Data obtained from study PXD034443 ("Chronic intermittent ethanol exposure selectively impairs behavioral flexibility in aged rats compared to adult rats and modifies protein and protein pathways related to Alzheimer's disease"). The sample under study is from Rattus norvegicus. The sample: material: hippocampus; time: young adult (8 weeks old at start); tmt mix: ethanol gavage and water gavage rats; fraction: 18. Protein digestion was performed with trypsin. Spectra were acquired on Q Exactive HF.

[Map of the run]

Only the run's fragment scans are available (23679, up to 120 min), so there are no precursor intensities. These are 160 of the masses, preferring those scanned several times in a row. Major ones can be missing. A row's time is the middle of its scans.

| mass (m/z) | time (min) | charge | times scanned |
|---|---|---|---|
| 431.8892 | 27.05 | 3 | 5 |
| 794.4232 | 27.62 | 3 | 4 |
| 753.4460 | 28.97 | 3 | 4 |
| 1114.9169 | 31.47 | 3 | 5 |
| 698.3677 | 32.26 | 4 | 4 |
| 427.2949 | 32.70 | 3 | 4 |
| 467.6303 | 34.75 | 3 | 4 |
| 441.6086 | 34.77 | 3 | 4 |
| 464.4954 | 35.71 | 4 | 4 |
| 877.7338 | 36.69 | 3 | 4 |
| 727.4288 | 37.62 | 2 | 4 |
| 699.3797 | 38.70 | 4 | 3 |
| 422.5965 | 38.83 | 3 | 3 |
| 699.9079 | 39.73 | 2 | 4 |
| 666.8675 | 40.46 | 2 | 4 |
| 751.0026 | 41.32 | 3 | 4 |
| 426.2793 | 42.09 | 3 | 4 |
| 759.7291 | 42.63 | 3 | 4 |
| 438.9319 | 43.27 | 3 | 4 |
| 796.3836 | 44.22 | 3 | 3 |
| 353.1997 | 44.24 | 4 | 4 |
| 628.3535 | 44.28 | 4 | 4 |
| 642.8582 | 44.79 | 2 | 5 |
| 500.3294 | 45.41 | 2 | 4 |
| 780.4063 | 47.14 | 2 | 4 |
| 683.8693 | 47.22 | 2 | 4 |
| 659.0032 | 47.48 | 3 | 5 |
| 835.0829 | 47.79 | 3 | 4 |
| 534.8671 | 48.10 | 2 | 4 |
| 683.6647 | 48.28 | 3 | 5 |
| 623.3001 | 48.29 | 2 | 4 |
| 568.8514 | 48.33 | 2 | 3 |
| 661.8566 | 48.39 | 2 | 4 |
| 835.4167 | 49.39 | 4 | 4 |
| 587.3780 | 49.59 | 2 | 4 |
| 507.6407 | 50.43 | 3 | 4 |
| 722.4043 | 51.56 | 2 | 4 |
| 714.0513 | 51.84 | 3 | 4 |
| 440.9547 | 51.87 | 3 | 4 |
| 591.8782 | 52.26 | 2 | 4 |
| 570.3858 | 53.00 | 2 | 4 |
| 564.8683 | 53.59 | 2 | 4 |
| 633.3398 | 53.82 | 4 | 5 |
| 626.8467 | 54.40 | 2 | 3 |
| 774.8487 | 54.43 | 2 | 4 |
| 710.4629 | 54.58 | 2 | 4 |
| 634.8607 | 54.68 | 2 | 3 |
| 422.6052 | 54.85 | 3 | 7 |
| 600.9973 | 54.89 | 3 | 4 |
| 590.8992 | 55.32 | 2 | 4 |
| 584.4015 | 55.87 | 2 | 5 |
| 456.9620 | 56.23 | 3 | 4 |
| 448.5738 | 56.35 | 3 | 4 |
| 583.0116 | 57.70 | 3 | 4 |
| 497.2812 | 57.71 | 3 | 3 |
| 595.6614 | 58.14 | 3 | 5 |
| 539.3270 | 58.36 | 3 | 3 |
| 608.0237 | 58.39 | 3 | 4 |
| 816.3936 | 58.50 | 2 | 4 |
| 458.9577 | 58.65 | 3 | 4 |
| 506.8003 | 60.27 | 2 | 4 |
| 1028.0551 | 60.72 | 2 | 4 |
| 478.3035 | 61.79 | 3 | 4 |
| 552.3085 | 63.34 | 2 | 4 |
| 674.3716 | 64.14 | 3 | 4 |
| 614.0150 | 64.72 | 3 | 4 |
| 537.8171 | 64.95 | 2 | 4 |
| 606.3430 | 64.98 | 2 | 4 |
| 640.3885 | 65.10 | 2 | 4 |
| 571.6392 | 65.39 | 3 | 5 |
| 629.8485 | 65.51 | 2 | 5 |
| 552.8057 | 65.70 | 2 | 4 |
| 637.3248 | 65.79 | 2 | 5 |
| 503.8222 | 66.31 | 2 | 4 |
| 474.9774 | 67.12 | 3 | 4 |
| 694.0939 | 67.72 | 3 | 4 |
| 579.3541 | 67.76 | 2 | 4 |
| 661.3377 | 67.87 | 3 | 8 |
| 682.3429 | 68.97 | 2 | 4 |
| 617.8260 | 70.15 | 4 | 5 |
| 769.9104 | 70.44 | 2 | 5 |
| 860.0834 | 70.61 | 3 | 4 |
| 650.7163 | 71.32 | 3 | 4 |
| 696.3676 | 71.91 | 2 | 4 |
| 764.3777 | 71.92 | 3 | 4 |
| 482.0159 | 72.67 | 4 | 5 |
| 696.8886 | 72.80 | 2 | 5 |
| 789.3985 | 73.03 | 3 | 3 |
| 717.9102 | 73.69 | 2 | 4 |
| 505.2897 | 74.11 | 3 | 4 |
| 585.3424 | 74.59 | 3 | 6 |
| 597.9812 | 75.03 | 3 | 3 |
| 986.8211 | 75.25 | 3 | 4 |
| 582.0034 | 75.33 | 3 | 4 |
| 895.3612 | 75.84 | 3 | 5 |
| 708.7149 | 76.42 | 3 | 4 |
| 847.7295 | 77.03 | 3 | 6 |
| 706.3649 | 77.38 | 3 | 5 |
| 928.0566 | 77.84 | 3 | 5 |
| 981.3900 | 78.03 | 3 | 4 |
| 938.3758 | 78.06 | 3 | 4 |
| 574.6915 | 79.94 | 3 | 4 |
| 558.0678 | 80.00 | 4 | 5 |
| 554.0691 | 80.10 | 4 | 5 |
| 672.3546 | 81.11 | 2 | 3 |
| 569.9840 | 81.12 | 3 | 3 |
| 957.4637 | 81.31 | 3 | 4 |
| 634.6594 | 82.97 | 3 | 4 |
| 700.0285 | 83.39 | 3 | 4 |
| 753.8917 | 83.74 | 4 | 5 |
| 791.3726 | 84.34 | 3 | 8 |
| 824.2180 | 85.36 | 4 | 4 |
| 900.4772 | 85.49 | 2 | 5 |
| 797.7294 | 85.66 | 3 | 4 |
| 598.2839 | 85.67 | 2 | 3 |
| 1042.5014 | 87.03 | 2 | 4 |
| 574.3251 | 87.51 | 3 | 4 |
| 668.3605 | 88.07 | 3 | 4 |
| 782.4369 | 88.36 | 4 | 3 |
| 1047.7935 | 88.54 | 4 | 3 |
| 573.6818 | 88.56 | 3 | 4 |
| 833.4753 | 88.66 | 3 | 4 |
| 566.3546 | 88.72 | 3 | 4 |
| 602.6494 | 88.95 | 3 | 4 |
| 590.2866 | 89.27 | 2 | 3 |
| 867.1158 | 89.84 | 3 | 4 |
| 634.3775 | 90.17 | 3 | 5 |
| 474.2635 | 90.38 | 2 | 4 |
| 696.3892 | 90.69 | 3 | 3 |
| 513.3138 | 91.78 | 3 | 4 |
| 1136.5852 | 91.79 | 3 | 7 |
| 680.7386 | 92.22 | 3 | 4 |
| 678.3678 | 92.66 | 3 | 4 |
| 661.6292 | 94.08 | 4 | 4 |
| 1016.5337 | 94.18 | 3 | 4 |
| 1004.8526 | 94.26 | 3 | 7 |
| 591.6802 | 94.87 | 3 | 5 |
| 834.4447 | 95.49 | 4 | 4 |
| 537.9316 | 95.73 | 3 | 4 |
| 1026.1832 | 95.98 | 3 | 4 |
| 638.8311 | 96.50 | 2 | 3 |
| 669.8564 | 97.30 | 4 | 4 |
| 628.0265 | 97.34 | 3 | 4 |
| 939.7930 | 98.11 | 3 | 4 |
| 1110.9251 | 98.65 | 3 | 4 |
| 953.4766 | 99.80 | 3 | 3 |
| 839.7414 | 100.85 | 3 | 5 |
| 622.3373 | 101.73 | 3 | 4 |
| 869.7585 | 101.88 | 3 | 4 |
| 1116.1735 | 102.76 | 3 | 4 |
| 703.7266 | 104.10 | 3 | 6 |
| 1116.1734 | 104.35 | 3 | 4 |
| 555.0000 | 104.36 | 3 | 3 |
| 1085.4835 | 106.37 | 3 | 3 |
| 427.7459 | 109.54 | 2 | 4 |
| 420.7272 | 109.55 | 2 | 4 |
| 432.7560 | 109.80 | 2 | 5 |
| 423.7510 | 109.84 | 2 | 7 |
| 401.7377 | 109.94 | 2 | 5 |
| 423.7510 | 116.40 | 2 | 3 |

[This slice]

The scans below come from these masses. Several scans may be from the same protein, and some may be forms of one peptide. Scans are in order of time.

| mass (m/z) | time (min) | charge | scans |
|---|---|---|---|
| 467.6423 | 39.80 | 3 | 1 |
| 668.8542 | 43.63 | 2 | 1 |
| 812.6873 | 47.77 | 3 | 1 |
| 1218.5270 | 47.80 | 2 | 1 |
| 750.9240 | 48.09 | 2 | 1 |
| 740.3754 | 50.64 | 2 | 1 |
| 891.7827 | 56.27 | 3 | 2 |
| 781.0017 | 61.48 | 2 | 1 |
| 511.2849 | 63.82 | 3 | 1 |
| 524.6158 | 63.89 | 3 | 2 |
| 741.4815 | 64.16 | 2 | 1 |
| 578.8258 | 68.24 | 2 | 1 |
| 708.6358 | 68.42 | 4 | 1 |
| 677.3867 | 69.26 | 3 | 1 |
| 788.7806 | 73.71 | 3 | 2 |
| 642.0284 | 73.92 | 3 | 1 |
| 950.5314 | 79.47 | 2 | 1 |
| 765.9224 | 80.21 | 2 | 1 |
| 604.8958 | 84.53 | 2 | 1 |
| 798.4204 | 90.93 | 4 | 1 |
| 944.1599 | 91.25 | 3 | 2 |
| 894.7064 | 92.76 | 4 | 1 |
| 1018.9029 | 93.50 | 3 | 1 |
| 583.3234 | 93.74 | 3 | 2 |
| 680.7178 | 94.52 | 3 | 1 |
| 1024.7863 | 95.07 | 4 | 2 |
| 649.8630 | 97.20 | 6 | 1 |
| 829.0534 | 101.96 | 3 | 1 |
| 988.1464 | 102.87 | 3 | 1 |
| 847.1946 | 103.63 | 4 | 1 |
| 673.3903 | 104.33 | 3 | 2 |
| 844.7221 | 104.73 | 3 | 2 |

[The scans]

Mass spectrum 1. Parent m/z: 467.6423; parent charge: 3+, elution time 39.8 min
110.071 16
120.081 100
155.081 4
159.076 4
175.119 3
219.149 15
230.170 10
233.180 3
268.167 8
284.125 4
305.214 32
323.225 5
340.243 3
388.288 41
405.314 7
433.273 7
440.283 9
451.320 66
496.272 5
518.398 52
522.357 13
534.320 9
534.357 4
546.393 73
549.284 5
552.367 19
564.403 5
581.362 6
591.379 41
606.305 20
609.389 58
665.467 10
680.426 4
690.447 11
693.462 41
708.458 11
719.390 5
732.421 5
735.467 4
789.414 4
Proposed sequence: K(tmtpro)IFVGTK(tmtpro)
Confidence: 80%
Protein: Small ribosomal subunit protein eS4 (Rps4x, P62703), if the peptide is right
Labelled peaks: 120.081 immonium F; 159.076 GT internal; 305.214 cleaved tag; 405.314 a1+; 451.320 y1+; 518.398 a2+; 534.357 y2-H2O+; 546.393 b2+; 552.367 y2+; 591.379 y3-H2O+; 609.389 y3+; 665.467 a3+; 690.447 y4-H2O+; 693.462 b3+; 708.458 y4+

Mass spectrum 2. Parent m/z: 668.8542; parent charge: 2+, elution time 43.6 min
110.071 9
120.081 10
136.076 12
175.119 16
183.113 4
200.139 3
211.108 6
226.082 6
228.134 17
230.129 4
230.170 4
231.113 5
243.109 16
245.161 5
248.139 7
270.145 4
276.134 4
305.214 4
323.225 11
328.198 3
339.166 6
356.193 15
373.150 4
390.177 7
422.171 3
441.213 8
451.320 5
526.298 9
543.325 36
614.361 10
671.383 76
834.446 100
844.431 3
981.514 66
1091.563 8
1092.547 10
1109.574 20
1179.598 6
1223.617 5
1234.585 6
Proposed sequence: not identified

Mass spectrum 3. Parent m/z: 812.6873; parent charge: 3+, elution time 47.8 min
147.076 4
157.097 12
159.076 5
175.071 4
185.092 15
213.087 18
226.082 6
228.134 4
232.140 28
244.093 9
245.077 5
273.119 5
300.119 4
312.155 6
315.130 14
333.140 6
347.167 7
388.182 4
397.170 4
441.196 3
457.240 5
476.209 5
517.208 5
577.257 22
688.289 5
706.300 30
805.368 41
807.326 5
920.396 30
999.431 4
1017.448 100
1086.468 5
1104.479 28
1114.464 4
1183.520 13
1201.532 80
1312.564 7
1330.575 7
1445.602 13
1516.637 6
Proposed sequence: SSSAMASANLADEPSPDVETEDGR
Confidence: 99%
Protein: Caskin-1 (Caskin1, Q8VHK2)
Labelled peaks: 147.076 a2+; 157.097 PS-CO internal; 159.076 SA internal; 175.071 b2+; 185.092 PS internal; 213.087 PD internal; 228.134 NL internal; 232.140 y2+; 244.093 b3-H2O+; 245.077 DE internal; 273.119 SAN internal; 300.119 SPD internal; 312.155 PDV internal; 315.130 b4-H2O+; 333.140 b4+; 347.167 y3+; 397.170 PSPD internal; 441.196 PDVE internal; 476.209 y4+; 517.208 b6-H2O+; 577.257 y5+; 688.289 y6-H2O+; 706.300 y6+; 805.368 y7+; 807.326 b9+; 999.431 y9-H2O+; 1017.448 y9+; 1086.468 y10-H2O+; 1104.479 y10+; 1183.520 y11-H2O+; 1201.532 y11+; 1312.564 y12-H2O+; 1330.575 y12+; 1445.602 y13+

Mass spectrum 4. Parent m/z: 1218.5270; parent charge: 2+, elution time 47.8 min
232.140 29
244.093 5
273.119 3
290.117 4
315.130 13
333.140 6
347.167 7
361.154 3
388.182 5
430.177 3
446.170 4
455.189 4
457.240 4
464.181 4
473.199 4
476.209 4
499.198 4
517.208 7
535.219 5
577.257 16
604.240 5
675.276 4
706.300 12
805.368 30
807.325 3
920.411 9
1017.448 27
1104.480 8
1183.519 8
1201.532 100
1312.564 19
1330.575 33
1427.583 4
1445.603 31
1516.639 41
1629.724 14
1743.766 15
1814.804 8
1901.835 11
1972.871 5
The same neutral mass as scan 3, in a different charge state and at about the same time. Shared peaks include that scan's y5+, y6+, y7+, y9+, y10+, y11+, y12+ and y13+.
Proposed sequence: SSSAMASANLADEPSPDVETEDGR
Confidence: 99%
Protein: Caskin-1 (Caskin1, Q8VHK2)
Labelled peaks: 232.140 y2+; 244.093 b3-H2O+; 273.119 SAN internal; 290.117 SAM internal; 315.130 b4-H2O+; 333.140 b4+; 347.167 y3+; 361.154 SAMA internal; 446.170 b5-H2O+; 464.181 b5+; 476.209 y4+; 517.208 b6-H2O+; 535.219 b6+; 577.257 y5+; 604.240 b7-H2O+; 675.276 b8-H2O+; 706.300 y6+; 805.368 y7+; 807.325 b9+; 920.411 b10+; 1017.448 y9+; 1104.480 y10+; 1183.519 y11-H2O+; 1201.532 y11+; 1312.564 y12-H2O+; 1330.575 y12+; 1427.583 y13-H2O+; 1445.603 y13+; 1629.724 y15+; 1743.766 y16+; 1814.804 y17+; 1901.835 y18+; 1972.871 y19+

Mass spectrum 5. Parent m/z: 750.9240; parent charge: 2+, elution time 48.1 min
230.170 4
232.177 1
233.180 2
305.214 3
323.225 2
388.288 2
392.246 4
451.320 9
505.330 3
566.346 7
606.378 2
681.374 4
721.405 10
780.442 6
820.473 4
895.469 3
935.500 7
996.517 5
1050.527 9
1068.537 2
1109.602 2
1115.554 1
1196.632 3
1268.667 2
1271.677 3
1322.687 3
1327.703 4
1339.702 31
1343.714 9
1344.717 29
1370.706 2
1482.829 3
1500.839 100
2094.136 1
Proposed sequence: (tmtpro)-SITDVDDK(tmtpro)
Confidence: 99%
Protein: cysteine--tRNA ligase (Cars2, A0A8I5ZXZ9)
Labelled peaks: 305.214 cleaved tag; 392.246 b1+; 451.320 y1+; 505.330 b2+; 566.346 y2+; 606.378 b3+; 681.374 y3+; 721.405 b4+; 780.442 y4+; 820.473 b5+; 895.469 y5+; 935.500 b6+; 996.517 y6+; 1050.527 b7+; 1109.602 y7+; 1500.839 precursor+

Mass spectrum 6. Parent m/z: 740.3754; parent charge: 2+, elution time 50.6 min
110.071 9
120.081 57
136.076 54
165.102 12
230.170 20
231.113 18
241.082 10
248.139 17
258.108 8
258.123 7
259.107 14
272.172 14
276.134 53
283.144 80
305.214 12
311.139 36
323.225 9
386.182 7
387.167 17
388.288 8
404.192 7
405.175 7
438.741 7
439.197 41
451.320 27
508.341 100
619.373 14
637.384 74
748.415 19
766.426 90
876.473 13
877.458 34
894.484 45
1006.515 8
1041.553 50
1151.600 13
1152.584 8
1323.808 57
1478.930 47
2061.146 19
Proposed sequence: YFQFQEEGK(tmtpro)
Confidence: 99%
Protein: Actin-related protein 2/3 complex subunit 2 (Arpc2, P85970)
Labelled peaks: 120.081 immonium F; 136.076 immonium Y; 248.139 FQ-CO internal; 258.108 QE internal; 276.134 FQ internal; 283.144 a2+; 305.214 cleaved tag; 311.139 b2+; 387.167 FQE-H2O internal; 404.192 QFQ internal; 405.175 FQE internal; 438.741 y5-H2O++; 439.197 b3+; 451.320 y1+; 508.341 y2+; 619.373 y3-H2O+; 637.384 y3+; 748.415 y4-H2O+; 766.426 y4+; 876.473 y5-H2O+; 877.458 y5-NH3+; 894.484 y5+; 1041.553 y6+; 1151.600 y7-H2O+; 1152.584 y7-NH3+

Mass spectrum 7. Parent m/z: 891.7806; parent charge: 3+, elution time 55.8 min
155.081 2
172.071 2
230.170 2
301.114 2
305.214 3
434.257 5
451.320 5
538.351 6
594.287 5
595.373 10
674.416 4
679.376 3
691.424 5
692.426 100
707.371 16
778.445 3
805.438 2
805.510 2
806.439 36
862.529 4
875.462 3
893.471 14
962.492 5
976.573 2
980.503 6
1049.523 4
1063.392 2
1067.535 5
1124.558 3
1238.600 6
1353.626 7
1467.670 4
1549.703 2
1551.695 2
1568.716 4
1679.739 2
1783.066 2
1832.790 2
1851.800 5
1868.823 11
Proposed sequence: (tmtpro)-EC(cam)LVSSSGNDNTENGLPGSK(tmtpro)
Confidence: 99%
Protein: Sodium channel regulatory subunit beta-4 (Scn4b, Q7M730)
Labelled peaks: 155.081 PG internal; 172.071 GN internal; 301.114 ENG internal; 305.214 cleaved tag; 434.257 b1+; 451.320 y1+; 538.351 y2+; 594.287 b2+; 595.373 y3+; 674.416 y4-H2O+; 679.376 a3+; 692.426 y4+; 707.371 b3+; 778.445 a4+; 805.510 y5+; 806.439 b4+; 862.529 y6+; 875.462 b5-H2O+; 893.471 b5+; 962.492 b6-H2O+; 976.573 y7+; 980.503 b6+; 1049.523 b7-H2O+; 1067.535 b7+; 1124.558 b8+; 1238.600 b9+; 1353.626 b10+; 1467.670 b11+; 1551.695 b12-NH3+; 1568.716 b12+; 1679.739 b13-H2O+; 1851.800 b15-NH3+; 1868.823 b15+

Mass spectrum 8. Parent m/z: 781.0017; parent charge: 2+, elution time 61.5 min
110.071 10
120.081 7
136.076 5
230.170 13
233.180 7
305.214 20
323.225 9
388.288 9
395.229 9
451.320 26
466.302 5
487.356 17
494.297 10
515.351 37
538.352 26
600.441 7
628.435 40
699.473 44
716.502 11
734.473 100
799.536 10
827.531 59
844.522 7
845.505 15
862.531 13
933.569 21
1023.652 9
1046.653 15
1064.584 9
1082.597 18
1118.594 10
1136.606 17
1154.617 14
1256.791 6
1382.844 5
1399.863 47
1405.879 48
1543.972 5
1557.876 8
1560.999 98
Proposed sequence: (tmtpro)-PILAQPVSK(tmtpro)
Confidence: 99%
Protein: Caskin-1 (Caskin1, Q8VHK2)
Labelled peaks: 305.214 cleaved tag; 451.320 y1+; 487.356 a2+; 515.351 b2+; 538.352 y2+; 600.441 a3+; 628.435 b3+; 699.473 b4+; 734.473 y4+; 799.536 a5+; 827.531 b5+; 844.522 y5-H2O+; 845.505 y5-NH3+; 862.531 y5+; 933.569 y6+; 1023.652 b7+; 1046.653 y7+; 1560.999 precursor+

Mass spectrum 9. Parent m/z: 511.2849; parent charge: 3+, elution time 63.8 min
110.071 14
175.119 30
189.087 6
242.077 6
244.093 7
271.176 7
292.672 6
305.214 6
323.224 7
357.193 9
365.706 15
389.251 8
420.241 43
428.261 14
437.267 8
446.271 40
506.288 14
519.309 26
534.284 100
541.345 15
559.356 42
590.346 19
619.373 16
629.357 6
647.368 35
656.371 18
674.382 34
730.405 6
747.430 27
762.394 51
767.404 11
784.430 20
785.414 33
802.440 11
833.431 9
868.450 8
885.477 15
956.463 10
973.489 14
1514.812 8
Proposed sequence: (tmtpro)-DNLT(-h2o)QDLGTLR
Confidence: 90%
Protein: Glial fibrillary acidic protein (Gfap, P47819)
Labelled peaks: 175.119 y1+; 244.093 QD internal; 271.176 y2-NH3+; 305.214 cleaved tag; 389.251 y3+; 420.241 b1+; 428.261 y4-H2O+; 446.271 y4+; 506.288 a2+; 534.284 b2+; 541.345 y5-H2O+; 559.356 y5+; 619.373 a3+; 629.357 b3-H2O+; 647.368 b3+; 656.371 y6-H2O+; 674.382 y6+; 730.405 b4+; 784.430 y7-H2O+; 785.414 y7-NH3+; 802.440 y7+; 868.450 y8-NH3+; 885.477 y8+; 956.463 b6-NH3+; 973.489 b6+

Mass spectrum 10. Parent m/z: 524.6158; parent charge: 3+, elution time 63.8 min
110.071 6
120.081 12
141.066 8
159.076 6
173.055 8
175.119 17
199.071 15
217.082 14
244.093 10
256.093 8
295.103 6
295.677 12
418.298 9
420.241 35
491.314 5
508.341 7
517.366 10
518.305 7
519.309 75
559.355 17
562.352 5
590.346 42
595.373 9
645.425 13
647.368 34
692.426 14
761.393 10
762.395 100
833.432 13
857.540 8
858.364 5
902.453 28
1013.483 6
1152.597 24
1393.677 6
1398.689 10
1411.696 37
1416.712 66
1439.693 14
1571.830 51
Proposed sequence: (tmtpro)-DNLTQDLGTLR, carrying a sodium ion in place of a proton (+21.982 Da) at an undetermined site
Confidence: 40%
Protein: Glial fibrillary acidic protein (Gfap, P47819), if the peptide is right
Labelled peaks: 175.119 y1+; 420.241 b1+; 559.355 y5+; 647.368 b3+; 1013.483 b6+; 1152.597 y10+; 1571.830 precursor+

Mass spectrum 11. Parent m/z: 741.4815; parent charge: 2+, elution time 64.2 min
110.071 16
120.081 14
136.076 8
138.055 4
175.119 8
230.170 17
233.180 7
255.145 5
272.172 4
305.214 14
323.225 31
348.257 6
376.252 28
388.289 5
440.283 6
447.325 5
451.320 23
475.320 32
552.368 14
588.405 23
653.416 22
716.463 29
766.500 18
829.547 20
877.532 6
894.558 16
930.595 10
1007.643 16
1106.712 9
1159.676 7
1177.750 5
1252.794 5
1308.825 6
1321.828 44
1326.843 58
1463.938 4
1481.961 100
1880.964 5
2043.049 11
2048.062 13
Proposed sequence: (tmtpro)-AVIQLTTK(tmtpro)
Confidence: 99%
Protein: HID1 domain containing (Hid1, D4A0C3)
Labelled peaks: 305.214 cleaved tag; 348.257 a1+; 376.252 b1+; 447.325 a2+; 451.320 y1+; 475.320 b2+; 552.368 y2+; 588.405 b3+; 653.416 y3+; 716.463 b4+; 766.500 y4+; 829.547 b5+; 877.532 y5-NH3+; 894.558 y5+; 930.595 b6+; 1007.643 y6+; 1106.712 y7+; 1481.961 precursor+

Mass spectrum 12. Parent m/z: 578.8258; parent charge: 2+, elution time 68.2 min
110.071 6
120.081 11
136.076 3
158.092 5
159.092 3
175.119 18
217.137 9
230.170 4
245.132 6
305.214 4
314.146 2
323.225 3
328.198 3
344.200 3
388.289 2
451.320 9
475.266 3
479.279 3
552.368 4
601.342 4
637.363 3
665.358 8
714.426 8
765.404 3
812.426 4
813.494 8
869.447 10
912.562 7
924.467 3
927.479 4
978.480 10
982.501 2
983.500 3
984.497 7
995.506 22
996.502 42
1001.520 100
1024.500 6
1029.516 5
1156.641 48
Proposed sequence: (tmtpro)-SSWFGLR
Confidence: 99%
Protein: Rab11 family-interacting protein 5 (Rab11fip5, A0A0G2K1W1)
Labelled peaks: 120.081 immonium F; 158.092 y1-NH3+; 159.092 immonium W; 175.119 y1+; 305.214 cleaved tag; 328.198 y3-NH3+; 475.266 y4-NH3+; 479.279 b2+; 637.363 a3+; 665.358 b3+; 765.404 y6+; 812.426 b4+; 869.447 b5+; 1156.641 precursor+

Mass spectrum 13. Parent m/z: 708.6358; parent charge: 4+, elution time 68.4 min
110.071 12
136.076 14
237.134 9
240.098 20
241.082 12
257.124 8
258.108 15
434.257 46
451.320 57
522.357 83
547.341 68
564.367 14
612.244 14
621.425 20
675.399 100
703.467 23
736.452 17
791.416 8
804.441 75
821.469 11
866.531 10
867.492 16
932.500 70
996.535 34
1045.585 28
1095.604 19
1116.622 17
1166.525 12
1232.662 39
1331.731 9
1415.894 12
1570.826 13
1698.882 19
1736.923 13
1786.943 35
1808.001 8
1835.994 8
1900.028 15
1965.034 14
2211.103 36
Proposed sequence: (tmtpro)-ELQEQLAQQQVHVEMDVAK(tmtpro)
Confidence: 99%
Protein: Glial fibrillary acidic protein (Gfap, P47819)
Labelled peaks: 110.071 immonium H; 237.134 VH internal; 240.098 QE-H2O internal; 257.124 QQ internal; 258.108 QE internal; 434.257 b1+; 451.320 y1+; 522.357 y2+; 547.341 b2+; 621.425 y3+; 675.399 b3+; 736.452 y4+; 804.441 b4+; 867.492 y5+; 932.500 b5+; 996.535 y6+; 1045.585 b6+; 1095.604 y7+; 1116.622 b7+; 1232.662 y8+; 1331.731 y9+; 1570.826 y11-NH3+; 1698.882 y12-NH3+; 1736.923 b12+; 1786.943 y13+; 1808.001 a13+; 1835.994 b13+; 1900.028 y14+; 1965.034 b14+; 2211.103 b16+

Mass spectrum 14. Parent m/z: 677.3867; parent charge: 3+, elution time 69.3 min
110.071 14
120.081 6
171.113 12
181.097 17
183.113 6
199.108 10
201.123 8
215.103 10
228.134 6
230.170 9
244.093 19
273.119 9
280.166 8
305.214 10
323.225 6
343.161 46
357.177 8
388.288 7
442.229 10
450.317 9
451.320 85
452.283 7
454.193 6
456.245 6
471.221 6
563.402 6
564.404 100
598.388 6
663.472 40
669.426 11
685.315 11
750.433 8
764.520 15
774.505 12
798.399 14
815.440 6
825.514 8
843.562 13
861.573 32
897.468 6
Proposed sequence: VDQVQDIVTGNPTVIK(tmtpro)
Confidence: 99%
Protein: IQ motif containing GTPase activating protein 2 (Iqgap2, A0A8I6AM38)
Labelled peaks: 171.113 PT-CO internal; 181.097 PT-H2O internal; 183.113 VT-H2O internal; 199.108 PT internal; 201.123 VT internal; 215.103 b2+; 228.134 QV internal; 244.093 DQ internal; 273.119 TGN internal; 305.214 cleaved tag; 343.161 b3+; 357.177 QDI internal; 442.229 b4+; 451.320 y1+; 456.245 VQDI internal; 471.221 DQVQ internal; 564.404 y2+; 663.472 y3+; 685.315 b6+; 764.520 y4+; 798.399 b7+; 843.562 y5-H2O+; 861.573 y5+; 897.468 b8+

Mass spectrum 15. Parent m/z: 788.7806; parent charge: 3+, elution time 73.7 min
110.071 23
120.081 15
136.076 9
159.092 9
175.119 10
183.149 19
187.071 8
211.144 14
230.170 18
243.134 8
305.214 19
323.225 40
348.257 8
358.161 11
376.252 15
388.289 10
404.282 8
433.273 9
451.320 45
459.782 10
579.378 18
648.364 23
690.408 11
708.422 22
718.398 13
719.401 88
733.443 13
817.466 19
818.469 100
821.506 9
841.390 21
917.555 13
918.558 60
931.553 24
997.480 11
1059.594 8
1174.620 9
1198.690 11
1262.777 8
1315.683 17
Proposed sequence: (tmtpro)-QSQAVIEDASLPLEQK(tmtpro)
Confidence: 99%
Protein: IQ motif containing GTPase activating protein 2 (Iqgap2, A0A8I6AM38)
Labelled peaks: 183.149 LP-CO internal; 187.071 DA internal; 211.144 LP internal; 243.134 IE internal; 305.214 cleaved tag; 358.161 IED internal; 433.273 b1+; 451.320 y1+; 459.782 y5++; 579.378 y2+; 648.364 b3+; 690.408 y3-H2O+; 708.422 y3+; 719.401 b4+; 818.469 b5+; 821.506 y4+; 918.558 y5+; 931.553 b6+; 1315.683 b10-H2O+

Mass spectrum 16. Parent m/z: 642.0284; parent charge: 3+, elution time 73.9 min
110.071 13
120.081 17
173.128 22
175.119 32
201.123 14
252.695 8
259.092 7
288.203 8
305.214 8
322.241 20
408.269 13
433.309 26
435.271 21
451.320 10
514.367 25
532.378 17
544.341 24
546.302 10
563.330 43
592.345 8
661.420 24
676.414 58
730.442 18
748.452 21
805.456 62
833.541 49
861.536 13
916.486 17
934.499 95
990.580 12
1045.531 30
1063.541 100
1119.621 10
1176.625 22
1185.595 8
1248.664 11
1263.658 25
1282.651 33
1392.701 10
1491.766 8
Proposed sequence: (tmtpro)-KVESLEEEIQFLR
Confidence: 55%
Lower-ranked matches: K(tmtpro)VESLEEEIQFLR (45%)
Protein: Glial fibrillary acidic protein (Gfap, P47819)
Labelled peaks for the leading candidate: 120.081 immonium F; 173.128 SL-CO internal; 175.119 y1+; 201.123 SL internal; 259.092 EE internal; 288.203 y2+; 305.214 cleaved tag; 433.309 b1+; 435.271 y3+; 514.367 b2-H2O+; 532.378 b2+; 546.302 y4-NH3+; 563.330 y4+; 661.420 b3+; 676.414 y5+; 730.442 b4-H2O+; 748.452 b4+; 805.456 y6+; 833.541 a5+; 861.536 b5+; 916.486 y7-H2O+; 934.499 y7+; 990.580 b6+; 1045.531 y8-H2O+; 1063.541 y8+; 1119.621 b7+; 1176.625 y9+; 1248.664 b8+; 1263.658 y10+; 1392.701 y11+; 1491.766 y12+

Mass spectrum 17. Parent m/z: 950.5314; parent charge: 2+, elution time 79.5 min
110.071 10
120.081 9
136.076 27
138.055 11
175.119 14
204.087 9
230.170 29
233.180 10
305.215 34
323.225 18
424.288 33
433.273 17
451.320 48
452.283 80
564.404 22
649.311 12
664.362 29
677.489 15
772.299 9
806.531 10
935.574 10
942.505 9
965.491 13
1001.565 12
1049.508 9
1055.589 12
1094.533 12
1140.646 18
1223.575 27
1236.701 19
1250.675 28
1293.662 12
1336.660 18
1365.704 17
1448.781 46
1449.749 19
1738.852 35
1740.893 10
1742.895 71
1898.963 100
Proposed sequence: (tmtpro)-FPDATEEELLK(tmtpro)
Confidence: 99%
Protein: IQ motif containing GTPase activating protein 2 (Iqgap2, A0A8I6AM38)
Labelled peaks: 120.081 immonium F; 305.215 cleaved tag; 424.288 a1+; 451.320 y1+; 452.283 b1+; 564.404 y2+; 664.362 b3+; 677.489 y3+; 806.531 y4+; 935.574 y5+; 965.491 b6+; 1094.533 b7+; 1223.575 b8+; 1236.701 y8+; 1336.660 b9+; 1448.781 y10+; 1449.749 b10+

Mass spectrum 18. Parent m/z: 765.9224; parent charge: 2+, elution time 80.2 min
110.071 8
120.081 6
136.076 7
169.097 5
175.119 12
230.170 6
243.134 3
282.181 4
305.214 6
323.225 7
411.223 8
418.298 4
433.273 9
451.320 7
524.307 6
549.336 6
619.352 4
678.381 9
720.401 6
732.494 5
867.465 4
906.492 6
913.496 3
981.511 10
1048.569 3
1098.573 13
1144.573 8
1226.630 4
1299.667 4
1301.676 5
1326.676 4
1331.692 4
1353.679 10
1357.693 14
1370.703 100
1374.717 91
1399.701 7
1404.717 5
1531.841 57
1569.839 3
Proposed sequence: (tmtpro)-QWTFNYVLR
Confidence: 99%
Protein: Rab-like protein 6 (Rabl6, A6JT87)
Labelled peaks: 120.081 immonium F; 136.076 immonium Y; 175.119 y1+; 305.214 cleaved tag; 433.273 b1+; 619.352 b2+; 720.401 b3+; 867.465 b4+; 981.511 b5+; 1098.573 y8+; 1144.573 b6+

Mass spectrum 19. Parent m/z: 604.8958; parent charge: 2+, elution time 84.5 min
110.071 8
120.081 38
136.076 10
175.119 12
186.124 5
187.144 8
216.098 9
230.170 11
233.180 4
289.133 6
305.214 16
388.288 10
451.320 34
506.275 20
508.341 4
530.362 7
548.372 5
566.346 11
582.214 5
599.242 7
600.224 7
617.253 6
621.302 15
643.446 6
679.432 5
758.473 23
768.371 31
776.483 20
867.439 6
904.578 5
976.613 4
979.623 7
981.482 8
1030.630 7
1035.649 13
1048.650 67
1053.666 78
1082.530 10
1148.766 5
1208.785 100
Proposed sequence: no peptide assigned

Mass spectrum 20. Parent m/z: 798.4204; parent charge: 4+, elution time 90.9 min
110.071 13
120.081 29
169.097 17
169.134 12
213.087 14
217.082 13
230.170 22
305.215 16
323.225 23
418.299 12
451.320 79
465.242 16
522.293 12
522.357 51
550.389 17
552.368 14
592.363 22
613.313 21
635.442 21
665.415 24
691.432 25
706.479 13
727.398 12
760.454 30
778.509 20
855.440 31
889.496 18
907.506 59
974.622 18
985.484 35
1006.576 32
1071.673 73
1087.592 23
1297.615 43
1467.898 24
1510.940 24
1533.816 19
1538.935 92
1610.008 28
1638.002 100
Proposed sequence: unassigned
A peptide near this m/z would explain some peaks: (tmtpro)-GVAGALRPLLQSAVPATSEPPVLDVK(tmtpro) (4+), giving 451.320 y1+; 550.389 y2+; 665.415 y3+; 974.622 y6+; 1071.673 y7+; 1467.898 b12+; 1538.935 b13+; 1638.002 b14+

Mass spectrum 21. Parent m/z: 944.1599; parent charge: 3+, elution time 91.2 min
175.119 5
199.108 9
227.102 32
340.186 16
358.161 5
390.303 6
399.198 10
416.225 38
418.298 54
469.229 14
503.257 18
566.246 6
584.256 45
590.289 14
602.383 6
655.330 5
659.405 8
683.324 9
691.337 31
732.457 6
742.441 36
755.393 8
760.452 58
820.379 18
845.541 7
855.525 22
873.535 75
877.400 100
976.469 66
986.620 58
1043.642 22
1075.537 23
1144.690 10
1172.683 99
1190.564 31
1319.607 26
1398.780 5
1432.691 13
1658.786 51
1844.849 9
Proposed sequence: (tmtpro)-LPSGTLIGEPELEDVVGETSSPGSR
Confidence: 99%
Protein: Rab11 family-interacting protein 5 (Rab11fip5, A0A0G2K1W1)
Labelled peaks: 175.119 y1+; 199.108 EP-CO internal; 227.102 EP internal; 340.186 PEL internal; 358.161 LED internal; 390.303 a1+; 399.198 y4-NH3+; 416.225 y4+; 418.298 b1+; 469.229 EPEL internal; 503.257 y5+; 584.256 PELED internal; 590.289 y6+; 602.383 b3+; 659.405 b4+; 683.324 PELEDV internal; 691.337 y7+; 732.457 a5+; 742.441 b5-H2O+; 760.452 b5+; 820.379 y8+; 845.541 a6+; 855.525 b6-H2O+; 873.535 b6+; 877.400 y9+; 976.469 y10+; 986.620 b7+; 1043.642 b8+; 1075.537 y11+; 1144.690 a9+; 1172.683 b9+; 1190.564 y12+; 1319.607 y13+; 1398.780 b11+; 1432.691 y14+; 1658.786 y16+; 1844.849 y18+

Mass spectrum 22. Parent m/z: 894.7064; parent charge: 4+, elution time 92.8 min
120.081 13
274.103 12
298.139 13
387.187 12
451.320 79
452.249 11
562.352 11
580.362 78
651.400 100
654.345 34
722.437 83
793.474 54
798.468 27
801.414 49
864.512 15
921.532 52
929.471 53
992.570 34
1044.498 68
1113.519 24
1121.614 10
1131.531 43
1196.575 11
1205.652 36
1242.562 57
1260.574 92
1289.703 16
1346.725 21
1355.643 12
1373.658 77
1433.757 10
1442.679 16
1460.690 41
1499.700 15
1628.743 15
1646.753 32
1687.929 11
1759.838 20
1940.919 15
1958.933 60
Proposed sequence: (tmtpro)-M(ox)TTFQDSELSGELQAALSGPAEAGAAAAEK(tmtpro)
Confidence: 99%
Protein: Caskin-1 (Caskin1, Q8VHK2)
Labelled peaks: 120.081 immonium F; 274.103 SGE internal; 298.139 PAE internal; 387.187 ELSG internal; 451.320 y1+; 452.249 b1+; 562.352 y2-H2O+; 580.362 y2+; 651.400 y3+; 654.345 b3+; 722.437 y4+; 793.474 y5+; 801.414 b4+; 864.512 y6+; 921.532 y7+; 929.471 b5+; 992.570 y8+; 1044.498 b6+; 1113.519 b7-H2O+; 1121.614 y9+; 1131.531 b7+; 1196.575 b8-CH4SO+; 1242.562 b8-H2O+; 1260.574 b8+; 1289.703 y11+; 1346.725 y12+; 1355.643 b9-H2O+; 1373.658 b9+; 1433.757 y13+; 1442.679 b10-H2O+; 1460.690 b10+; 1499.700 b11-H2O+; 1628.743 b12-H2O+; 1646.753 b12+; 1759.838 b13+; 1940.919 b15-H2O+; 1958.933 b15+

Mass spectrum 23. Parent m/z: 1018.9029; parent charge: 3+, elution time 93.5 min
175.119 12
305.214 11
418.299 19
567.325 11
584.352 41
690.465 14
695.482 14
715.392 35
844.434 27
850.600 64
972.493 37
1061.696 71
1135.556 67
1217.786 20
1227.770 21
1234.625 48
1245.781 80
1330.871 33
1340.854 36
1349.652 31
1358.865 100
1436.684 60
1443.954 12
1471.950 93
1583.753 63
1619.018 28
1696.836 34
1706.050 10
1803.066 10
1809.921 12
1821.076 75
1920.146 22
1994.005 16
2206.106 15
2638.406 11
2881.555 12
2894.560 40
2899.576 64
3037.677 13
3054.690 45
Proposed sequence: (tmtpro)-LK(tmtpro)PNPSLLFSDVYQEMPAQLR
Confidence: 99%
Protein: 2-oxoisovalerate dehydrogenase subunit alpha, mitochondrial (Bckdha, P11960)
Labelled peaks: 175.119 y1+; 305.214 cleaved tag; 418.299 b1+; 567.325 y5-NH3+; 584.352 y5+; 715.392 y6+; 844.434 y7+; 850.600 b2+; 972.493 y8+; 1061.696 b4+; 1135.556 y9+; 1217.786 a6+; 1227.770 b6-H2O+; 1234.625 y10+; 1245.781 b6+; 1330.871 a7+; 1340.854 b7-H2O+; 1349.652 y11+; 1358.865 b7+; 1436.684 y12+; 1443.954 a8+; 1471.950 b8+; 1583.753 y13+; 1619.018 b9+; 1696.836 y14+; 1706.050 b10+; 1803.066 b11-H2O+; 1809.921 y15+; 1821.076 b11+; 1920.146 b12+; 1994.005 y17+; 3054.690 precursor+

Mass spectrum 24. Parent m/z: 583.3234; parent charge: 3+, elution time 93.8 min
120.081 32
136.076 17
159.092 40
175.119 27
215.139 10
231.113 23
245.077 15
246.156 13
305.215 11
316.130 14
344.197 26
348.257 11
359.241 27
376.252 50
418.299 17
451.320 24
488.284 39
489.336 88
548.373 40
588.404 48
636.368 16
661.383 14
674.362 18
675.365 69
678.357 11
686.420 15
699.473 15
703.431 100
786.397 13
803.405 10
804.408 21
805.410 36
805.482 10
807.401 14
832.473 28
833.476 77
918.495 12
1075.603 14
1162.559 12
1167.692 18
Proposed sequence: (tmtpro)-ALVDELEWEIAR
Confidence: 99%
Protein: Canopy FGF signaling regulator 2 (Cnpy2, F7F9V5)
Labelled peaks: 159.092 immonium W; 175.119 y1+; 245.077 DE internal; 246.156 y2+; 305.215 cleaved tag; 316.130 EW internal; 348.257 a1+; 359.241 y3+; 376.252 b1+; 488.284 y4+; 489.336 b2+; 588.404 b3+; 674.362 y5+; 703.431 b4+; 803.405 y6+; 832.473 b5+

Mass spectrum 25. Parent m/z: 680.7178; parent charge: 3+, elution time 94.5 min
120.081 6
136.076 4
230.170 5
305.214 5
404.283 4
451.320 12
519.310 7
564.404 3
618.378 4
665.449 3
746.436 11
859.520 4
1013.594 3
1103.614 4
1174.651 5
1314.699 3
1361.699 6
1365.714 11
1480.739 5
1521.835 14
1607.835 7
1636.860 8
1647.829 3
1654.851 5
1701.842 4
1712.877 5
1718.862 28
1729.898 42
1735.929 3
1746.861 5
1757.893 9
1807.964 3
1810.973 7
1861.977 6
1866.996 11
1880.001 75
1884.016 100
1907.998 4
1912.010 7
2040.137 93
Proposed sequence: not identified

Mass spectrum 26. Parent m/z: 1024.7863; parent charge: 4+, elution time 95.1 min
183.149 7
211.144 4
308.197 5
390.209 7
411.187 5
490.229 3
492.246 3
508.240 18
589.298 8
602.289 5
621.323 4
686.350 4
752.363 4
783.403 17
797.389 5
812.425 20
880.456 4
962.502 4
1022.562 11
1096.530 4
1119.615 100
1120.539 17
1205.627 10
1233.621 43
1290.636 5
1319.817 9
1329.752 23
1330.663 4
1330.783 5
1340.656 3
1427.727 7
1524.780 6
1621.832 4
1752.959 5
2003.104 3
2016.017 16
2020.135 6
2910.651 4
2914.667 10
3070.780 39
Proposed sequence: RPASEQAGPPELPPPPPPAEPPPTDLMPLPPLPLPDGSAR
Confidence: 90%
Protein: Caskin-1 (Caskin1, Q8VHK2)
Labelled peaks: 183.149 LP-CO internal; 211.144 LP internal; 308.197 LPP internal; 390.209 y4+; 411.187 PPTD internal; 492.246 PPPAE internal; 508.240 PPPTD internal; 589.298 PPPPAE internal; 602.289 y6+; 621.323 PPPTDL internal; 797.389 b8+; 812.425 y8+; 1022.562 y10+; 1119.615 y11+; 1120.539 b11+; 1205.627 a12+; 1233.621 b12+; 1329.752 y13+; 1330.663 b13+; 1427.727 b14+; 1524.780 b15+; 1621.832 b16+; 2016.017 b20+

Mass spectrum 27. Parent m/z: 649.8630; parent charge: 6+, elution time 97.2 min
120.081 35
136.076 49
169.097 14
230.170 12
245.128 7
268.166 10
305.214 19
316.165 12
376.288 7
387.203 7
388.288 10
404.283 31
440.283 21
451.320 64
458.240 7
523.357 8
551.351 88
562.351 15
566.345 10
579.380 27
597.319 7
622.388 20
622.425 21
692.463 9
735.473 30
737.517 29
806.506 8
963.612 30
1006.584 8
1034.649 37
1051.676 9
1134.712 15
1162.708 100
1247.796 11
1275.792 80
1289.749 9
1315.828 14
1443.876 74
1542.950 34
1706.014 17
Proposed sequence: (tmtpro)-K(tmtpro)PEAQLPAVYPFAAAMYQNELFNLQK(tmtpro)
Confidence: 90%
Protein: IQ motif containing GTPase activating protein 2 (Iqgap2, A0A8I6AM38)
Labelled peaks: 120.081 immonium F; 136.076 immonium Y; 169.097 PA internal; 245.128 PF internal; 268.166 PAV internal; 305.214 cleaved tag; 316.165 PFA internal; 387.203 PFAA internal; 451.320 y1+; 458.240 PFAAA internal; 562.351 y2-NH3+; 579.380 y2+; 692.463 y3+; 737.517 b1+; 806.506 y4+; 963.612 b3+; 1034.649 b4+; 1134.712 a5+; 1162.708 b5+; 1247.796 a6+; 1275.792 b6+; 1443.876 b8+; 1542.950 b9+; 1706.014 b10+

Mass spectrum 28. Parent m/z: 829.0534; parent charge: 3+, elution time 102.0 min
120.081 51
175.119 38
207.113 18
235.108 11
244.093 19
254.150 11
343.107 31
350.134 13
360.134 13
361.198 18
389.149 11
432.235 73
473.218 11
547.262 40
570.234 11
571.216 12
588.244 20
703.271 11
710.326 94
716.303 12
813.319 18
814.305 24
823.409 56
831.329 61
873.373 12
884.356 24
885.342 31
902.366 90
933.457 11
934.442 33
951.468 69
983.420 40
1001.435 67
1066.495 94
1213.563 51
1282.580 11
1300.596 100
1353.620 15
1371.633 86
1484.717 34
Proposed sequence: QAC(cam)LDQDAVIASFDQLYDAWR
Confidence: 99%
Protein: Hyaluronan and proteoglycan link protein 1 (Hapln1, P03994)
Labelled peaks: 120.081 immonium F; 175.119 y1+; 207.113 SF-CO internal; 235.108 SF internal; 244.093 DQ internal; 343.107 b3-NH3+; 350.134 SFD internal; 360.134 b3+; 361.198 y2+; 389.149 C(cam)LD internal; 432.235 y3+; 473.218 b4+; 547.262 y4+; 570.234 b5-H2O+; 571.216 b5-NH3+; 588.244 b5+; 710.326 y5+; 716.303 b6+; 813.319 b7-H2O+; 814.305 b7-NH3+; 823.409 y6+; 831.329 b7+; 884.356 b8-H2O+; 885.342 b8-NH3+; 902.366 b8+; 933.457 y7-H2O+; 934.442 y7-NH3+; 951.468 y7+; 983.420 b9-H2O+; 1001.435 b9+; 1066.495 y8+; 1213.563 y9+; 1282.580 y10-H2O+; 1300.596 y10+; 1353.620 y11-H2O+; 1371.633 y11+; 1484.717 y12+

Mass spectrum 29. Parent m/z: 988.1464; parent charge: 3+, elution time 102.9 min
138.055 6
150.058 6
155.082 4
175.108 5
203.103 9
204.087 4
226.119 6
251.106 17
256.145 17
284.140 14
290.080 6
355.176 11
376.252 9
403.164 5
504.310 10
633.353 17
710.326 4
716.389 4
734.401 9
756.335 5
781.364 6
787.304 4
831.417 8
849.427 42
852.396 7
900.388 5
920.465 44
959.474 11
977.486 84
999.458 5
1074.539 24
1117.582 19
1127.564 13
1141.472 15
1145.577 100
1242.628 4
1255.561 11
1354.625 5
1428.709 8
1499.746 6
Proposed sequence: (tmtpro)-AQETDAGPAPWASGPNAAC(cam)ELVLTTM
Confidence: 99%
Protein: Rab11 family-interacting protein 5 (Rab11fip5, A0A0G2K1W1)
Labelled peaks: 150.058 y1+; 155.082 GP internal; 175.108 TT-CO internal; 203.103 TT internal; 226.119 AGP internal; 251.106 y2+; 256.145 PW-CO internal; 284.140 PW internal; 290.080 C(cam)E internal; 355.176 APW internal; 376.252 b1+; 403.164 C(cam)EL internal; 504.310 b2+; 633.353 b3+; 716.389 b4-H2O+; 734.401 b4+; 831.417 b5-H2O+; 849.427 b5+; 920.465 b6+; 959.474 b7-H2O+; 977.486 b7+; 1074.539 b8+; 1117.582 a9+; 1127.564 b9-H2O+; 1145.577 b9+; 1242.628 b10+; 1428.709 b11+; 1499.746 b12+

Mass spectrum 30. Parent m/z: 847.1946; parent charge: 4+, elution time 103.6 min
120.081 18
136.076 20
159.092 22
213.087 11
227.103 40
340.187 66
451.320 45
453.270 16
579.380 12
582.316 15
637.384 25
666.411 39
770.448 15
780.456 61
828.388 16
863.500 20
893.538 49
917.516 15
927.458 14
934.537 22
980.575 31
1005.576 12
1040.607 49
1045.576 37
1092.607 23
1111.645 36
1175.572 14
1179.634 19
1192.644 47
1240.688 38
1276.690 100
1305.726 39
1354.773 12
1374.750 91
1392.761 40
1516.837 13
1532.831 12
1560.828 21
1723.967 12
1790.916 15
Proposed sequence: (tmtpro)-QVTHFQFLSWPDYGVPSSAASLIDFLR
Confidence: 99%
Protein: Tyrosine-protein phosphatase non-receptor type 9 (Ptpn9, Q641Z2)
Labelled peaks: 120.081 immonium F; 136.076 immonium Y; 159.092 immonium W; 213.087 PD internal; 770.448 b4+; 863.500 y7+; 917.516 b5+; 934.537 y8+; 1005.576 y9+; 1045.576 b6+; 1092.607 y10+; 1179.634 y11+; 1192.644 b7+; 1276.690 y12+; 1305.726 b8+; 1374.750 b9-H2O+; 1392.761 b9+; 1560.828 b10-H2O+; 1790.916 b12+

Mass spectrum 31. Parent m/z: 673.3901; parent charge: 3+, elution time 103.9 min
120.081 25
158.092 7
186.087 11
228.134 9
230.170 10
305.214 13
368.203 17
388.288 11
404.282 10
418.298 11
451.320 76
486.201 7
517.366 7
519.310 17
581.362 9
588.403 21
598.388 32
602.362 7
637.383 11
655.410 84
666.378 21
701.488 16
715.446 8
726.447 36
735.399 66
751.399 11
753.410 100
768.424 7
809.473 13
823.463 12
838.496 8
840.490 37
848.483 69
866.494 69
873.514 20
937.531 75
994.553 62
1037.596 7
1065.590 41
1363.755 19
Proposed sequence: (tmtpro)-VDFSLAGALNAGFK(tmtpro)
Confidence: 99%
Protein: Glial fibrillary acidic protein (Gfap, P47819)
Labelled peaks: 120.081 immonium F; 158.092 NA-CO internal; 186.087 NA internal; 228.134 LN internal; 305.214 cleaved tag; 404.282 b1+; 451.320 y1+; 519.310 b2+; 581.362 y2-NH3+; 598.388 y2+; 655.410 y3+; 666.378 b3+; 726.447 y4+; 735.399 b4-H2O+; 753.410 b4+; 823.463 y5-NH3+; 838.496 a5+; 840.490 y5+; 848.483 b5-H2O+; 866.494 b5+; 937.531 b6+; 994.553 b7+; 1037.596 a8+; 1065.590 b8+; 1363.755 b11+
Probable co-eluting peptide: (tmtpro)-LVALTQDVSAISNLIR (3+), giving 517.366 b2+; 588.403 b3+; 602.362 y5+; 701.488 b4+; 715.446 y6+; 873.514 y8+

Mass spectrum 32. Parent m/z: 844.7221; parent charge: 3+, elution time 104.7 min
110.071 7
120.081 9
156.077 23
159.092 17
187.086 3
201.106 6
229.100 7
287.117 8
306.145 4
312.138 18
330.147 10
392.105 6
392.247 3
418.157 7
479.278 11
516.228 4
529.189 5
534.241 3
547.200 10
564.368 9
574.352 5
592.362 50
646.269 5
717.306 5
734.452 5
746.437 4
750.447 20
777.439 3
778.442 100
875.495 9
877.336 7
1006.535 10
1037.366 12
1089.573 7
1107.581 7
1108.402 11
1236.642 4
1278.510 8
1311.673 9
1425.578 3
Proposed sequence: (tmtpro)-SSLWPMTFGLAC(cam)C(cam)AVEMMH
Confidence: 99%
Protein: NADH dehydrogenase [ubiquinone] iron-sulfur protein 7, mitochondrial (Ndufs7, F7ELE5)
Labelled peaks: 110.071 immonium H; 120.081 immonium F; 156.077 y1+; 159.092 immonium W; 201.106 PM-CO internal; 229.100 PM internal; 287.117 y2+; 306.145 TFG internal; 312.138 PMT-H2O internal; 330.147 PMT internal; 392.105 AC(cam)C(cam) internal; 392.247 b1+; 418.157 y3+; 479.278 b2+; 516.228 WPMT internal; 529.189 y4-H2O+; 534.241 PMTFG internal; 547.200 y4+; 564.368 a3+; 574.352 b3-H2O+; 592.362 b3+; 646.269 y5+; 717.306 y6+; 750.447 a4+; 778.442 b4+; 875.495 b5+; 877.336 y7+; 1006.535 b6+; 1037.366 y8+; 1089.573 b7-H2O+; 1107.581 b7+; 1108.402 y9+; 1236.642 b8-H2O+; 1278.510 y11+; 1311.673 b9+; 1425.578 y12+

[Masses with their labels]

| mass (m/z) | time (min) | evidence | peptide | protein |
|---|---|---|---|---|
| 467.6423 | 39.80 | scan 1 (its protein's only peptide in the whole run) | K(tmtpro)IFVGTK(tmtpro) (uncertain) | Rps4x, if the peptide is right (rests on one peptide) |
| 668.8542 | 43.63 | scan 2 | no label | - |
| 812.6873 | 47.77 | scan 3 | SSSAMASANLADEPSPDVETEDGR | Caskin1 |
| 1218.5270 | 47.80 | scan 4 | SSSAMASANLADEPSPDVETEDGR | Caskin1 |
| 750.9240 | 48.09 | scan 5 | (tmtpro)-SITDVDDK(tmtpro) | Cars2 |
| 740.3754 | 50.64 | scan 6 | YFQFQEEGK(tmtpro) | Arpc2 |
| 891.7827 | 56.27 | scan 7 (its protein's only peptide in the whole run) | (tmtpro)-EC(cam)LVSSSGNDNTENGLPGSK(tmtpro) | Scn4b (rests on one peptide) |
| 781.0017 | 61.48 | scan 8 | (tmtpro)-PILAQPVSK(tmtpro) | Caskin1 |
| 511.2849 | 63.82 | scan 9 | (tmtpro)-DNLT(-h2o)QDLGTLR | Gfap |
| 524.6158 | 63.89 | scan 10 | (tmtpro)-DNLTQDLGTLR, carrying a sodium ion in place of a proton (+21.982 Da) at an undetermined site (only a guess) | Gfap, if the peptide is right |
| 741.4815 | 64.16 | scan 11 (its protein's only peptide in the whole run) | (tmtpro)-AVIQLTTK(tmtpro) | Hid1 (rests on one peptide) |
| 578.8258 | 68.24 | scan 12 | (tmtpro)-SSWFGLR | Rab11fip5 |
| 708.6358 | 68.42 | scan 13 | (tmtpro)-ELQEQLAQQQVHVEMDVAK(tmtpro) | Gfap |
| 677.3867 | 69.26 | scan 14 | VDQVQDIVTGNPTVIK(tmtpro) | Iqgap2 |
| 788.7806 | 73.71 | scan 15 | (tmtpro)-QSQAVIEDASLPLEQK(tmtpro) | Iqgap2 |
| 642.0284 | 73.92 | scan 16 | (tmtpro)-KVESLEEEIQFLR (site uncertain) | Gfap |
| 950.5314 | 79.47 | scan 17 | (tmtpro)-FPDATEEELLK(tmtpro) | Iqgap2 |
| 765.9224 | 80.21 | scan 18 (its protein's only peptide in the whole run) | (tmtpro)-QWTFNYVLR | Rabl6 (rests on one peptide) |
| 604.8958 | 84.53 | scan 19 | no label | - |
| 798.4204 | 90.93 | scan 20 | no label | - |
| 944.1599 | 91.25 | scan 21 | (tmtpro)-LPSGTLIGEPELEDVVGETSSPGSR | Rab11fip5 |
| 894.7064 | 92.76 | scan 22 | (tmtpro)-M(ox)TTFQDSELSGELQAALSGPAEAGAAAAEK(tmtpro) | Caskin1 |
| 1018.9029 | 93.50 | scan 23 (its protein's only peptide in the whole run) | (tmtpro)-LK(tmtpro)PNPSLLFSDVYQEMPAQLR | Bckdha (rests on one peptide) |
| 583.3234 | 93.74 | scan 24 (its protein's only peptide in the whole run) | (tmtpro)-ALVDELEWEIAR | Cnpy2 (rests on one peptide) |
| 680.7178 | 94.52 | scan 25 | no label | - |
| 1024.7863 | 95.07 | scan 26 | RPASEQAGPPELPPPPPPAEPPPTDLMPLPPLPLPDGSAR | Caskin1 |
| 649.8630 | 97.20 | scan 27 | (tmtpro)-K(tmtpro)PEAQLPAVYPFAAAMYQNELFNLQK(tmtpro) | Iqgap2 |
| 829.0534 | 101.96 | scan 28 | QAC(cam)LDQDAVIASFDQLYDAWR | Hapln1 |
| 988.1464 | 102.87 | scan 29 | (tmtpro)-AQETDAGPAPWASGPNAAC(cam)ELVLTTM | Rab11fip5 |
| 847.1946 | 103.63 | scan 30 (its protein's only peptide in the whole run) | (tmtpro)-QVTHFQFLSWPDYGVPSSAASLIDFLR | Ptpn9 (rests on one peptide) |
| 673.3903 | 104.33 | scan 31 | (tmtpro)-VDFSLAGALNAGFK(tmtpro) | Gfap |
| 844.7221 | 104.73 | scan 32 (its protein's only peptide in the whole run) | (tmtpro)-SSLWPMTFGLAC(cam)C(cam)AVEMMH | Ndufs7 (rests on one peptide) |

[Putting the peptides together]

- Scans 3, 4, 8, 22 and 26: 4 peptides of Caskin-1 (Caskin1, Q8VHK2). These scans cover residues 651-680, 954-977, 1181-1220 and 1231-1239 of its 1430 residues.
- Scans 9, 13, 16 and 31: 4 peptides of Glial fibrillary acidic protein (Gfap, P47819). These scans cover residues 48-61, 140-150, 187-199 and 208-226 of its 430 residues. Scan 10 may belong here too.
- Scans 12, 21 and 29: 3 peptides of Rab11 family-interacting protein 5 (Rab11fip5, A0A0G2K1W1). These scans cover residues 88-113, 502-508 and 949-973 of its 1317 residues.
- Scans 14, 15, 17 and 27: 4 peptides of IQ motif containing GTPase activating protein 2 (Iqgap2, A0A8I6AM38). These scans cover residues 328-353, 951-966, 1088-1098 and 1355-1370 of its 1575 residues.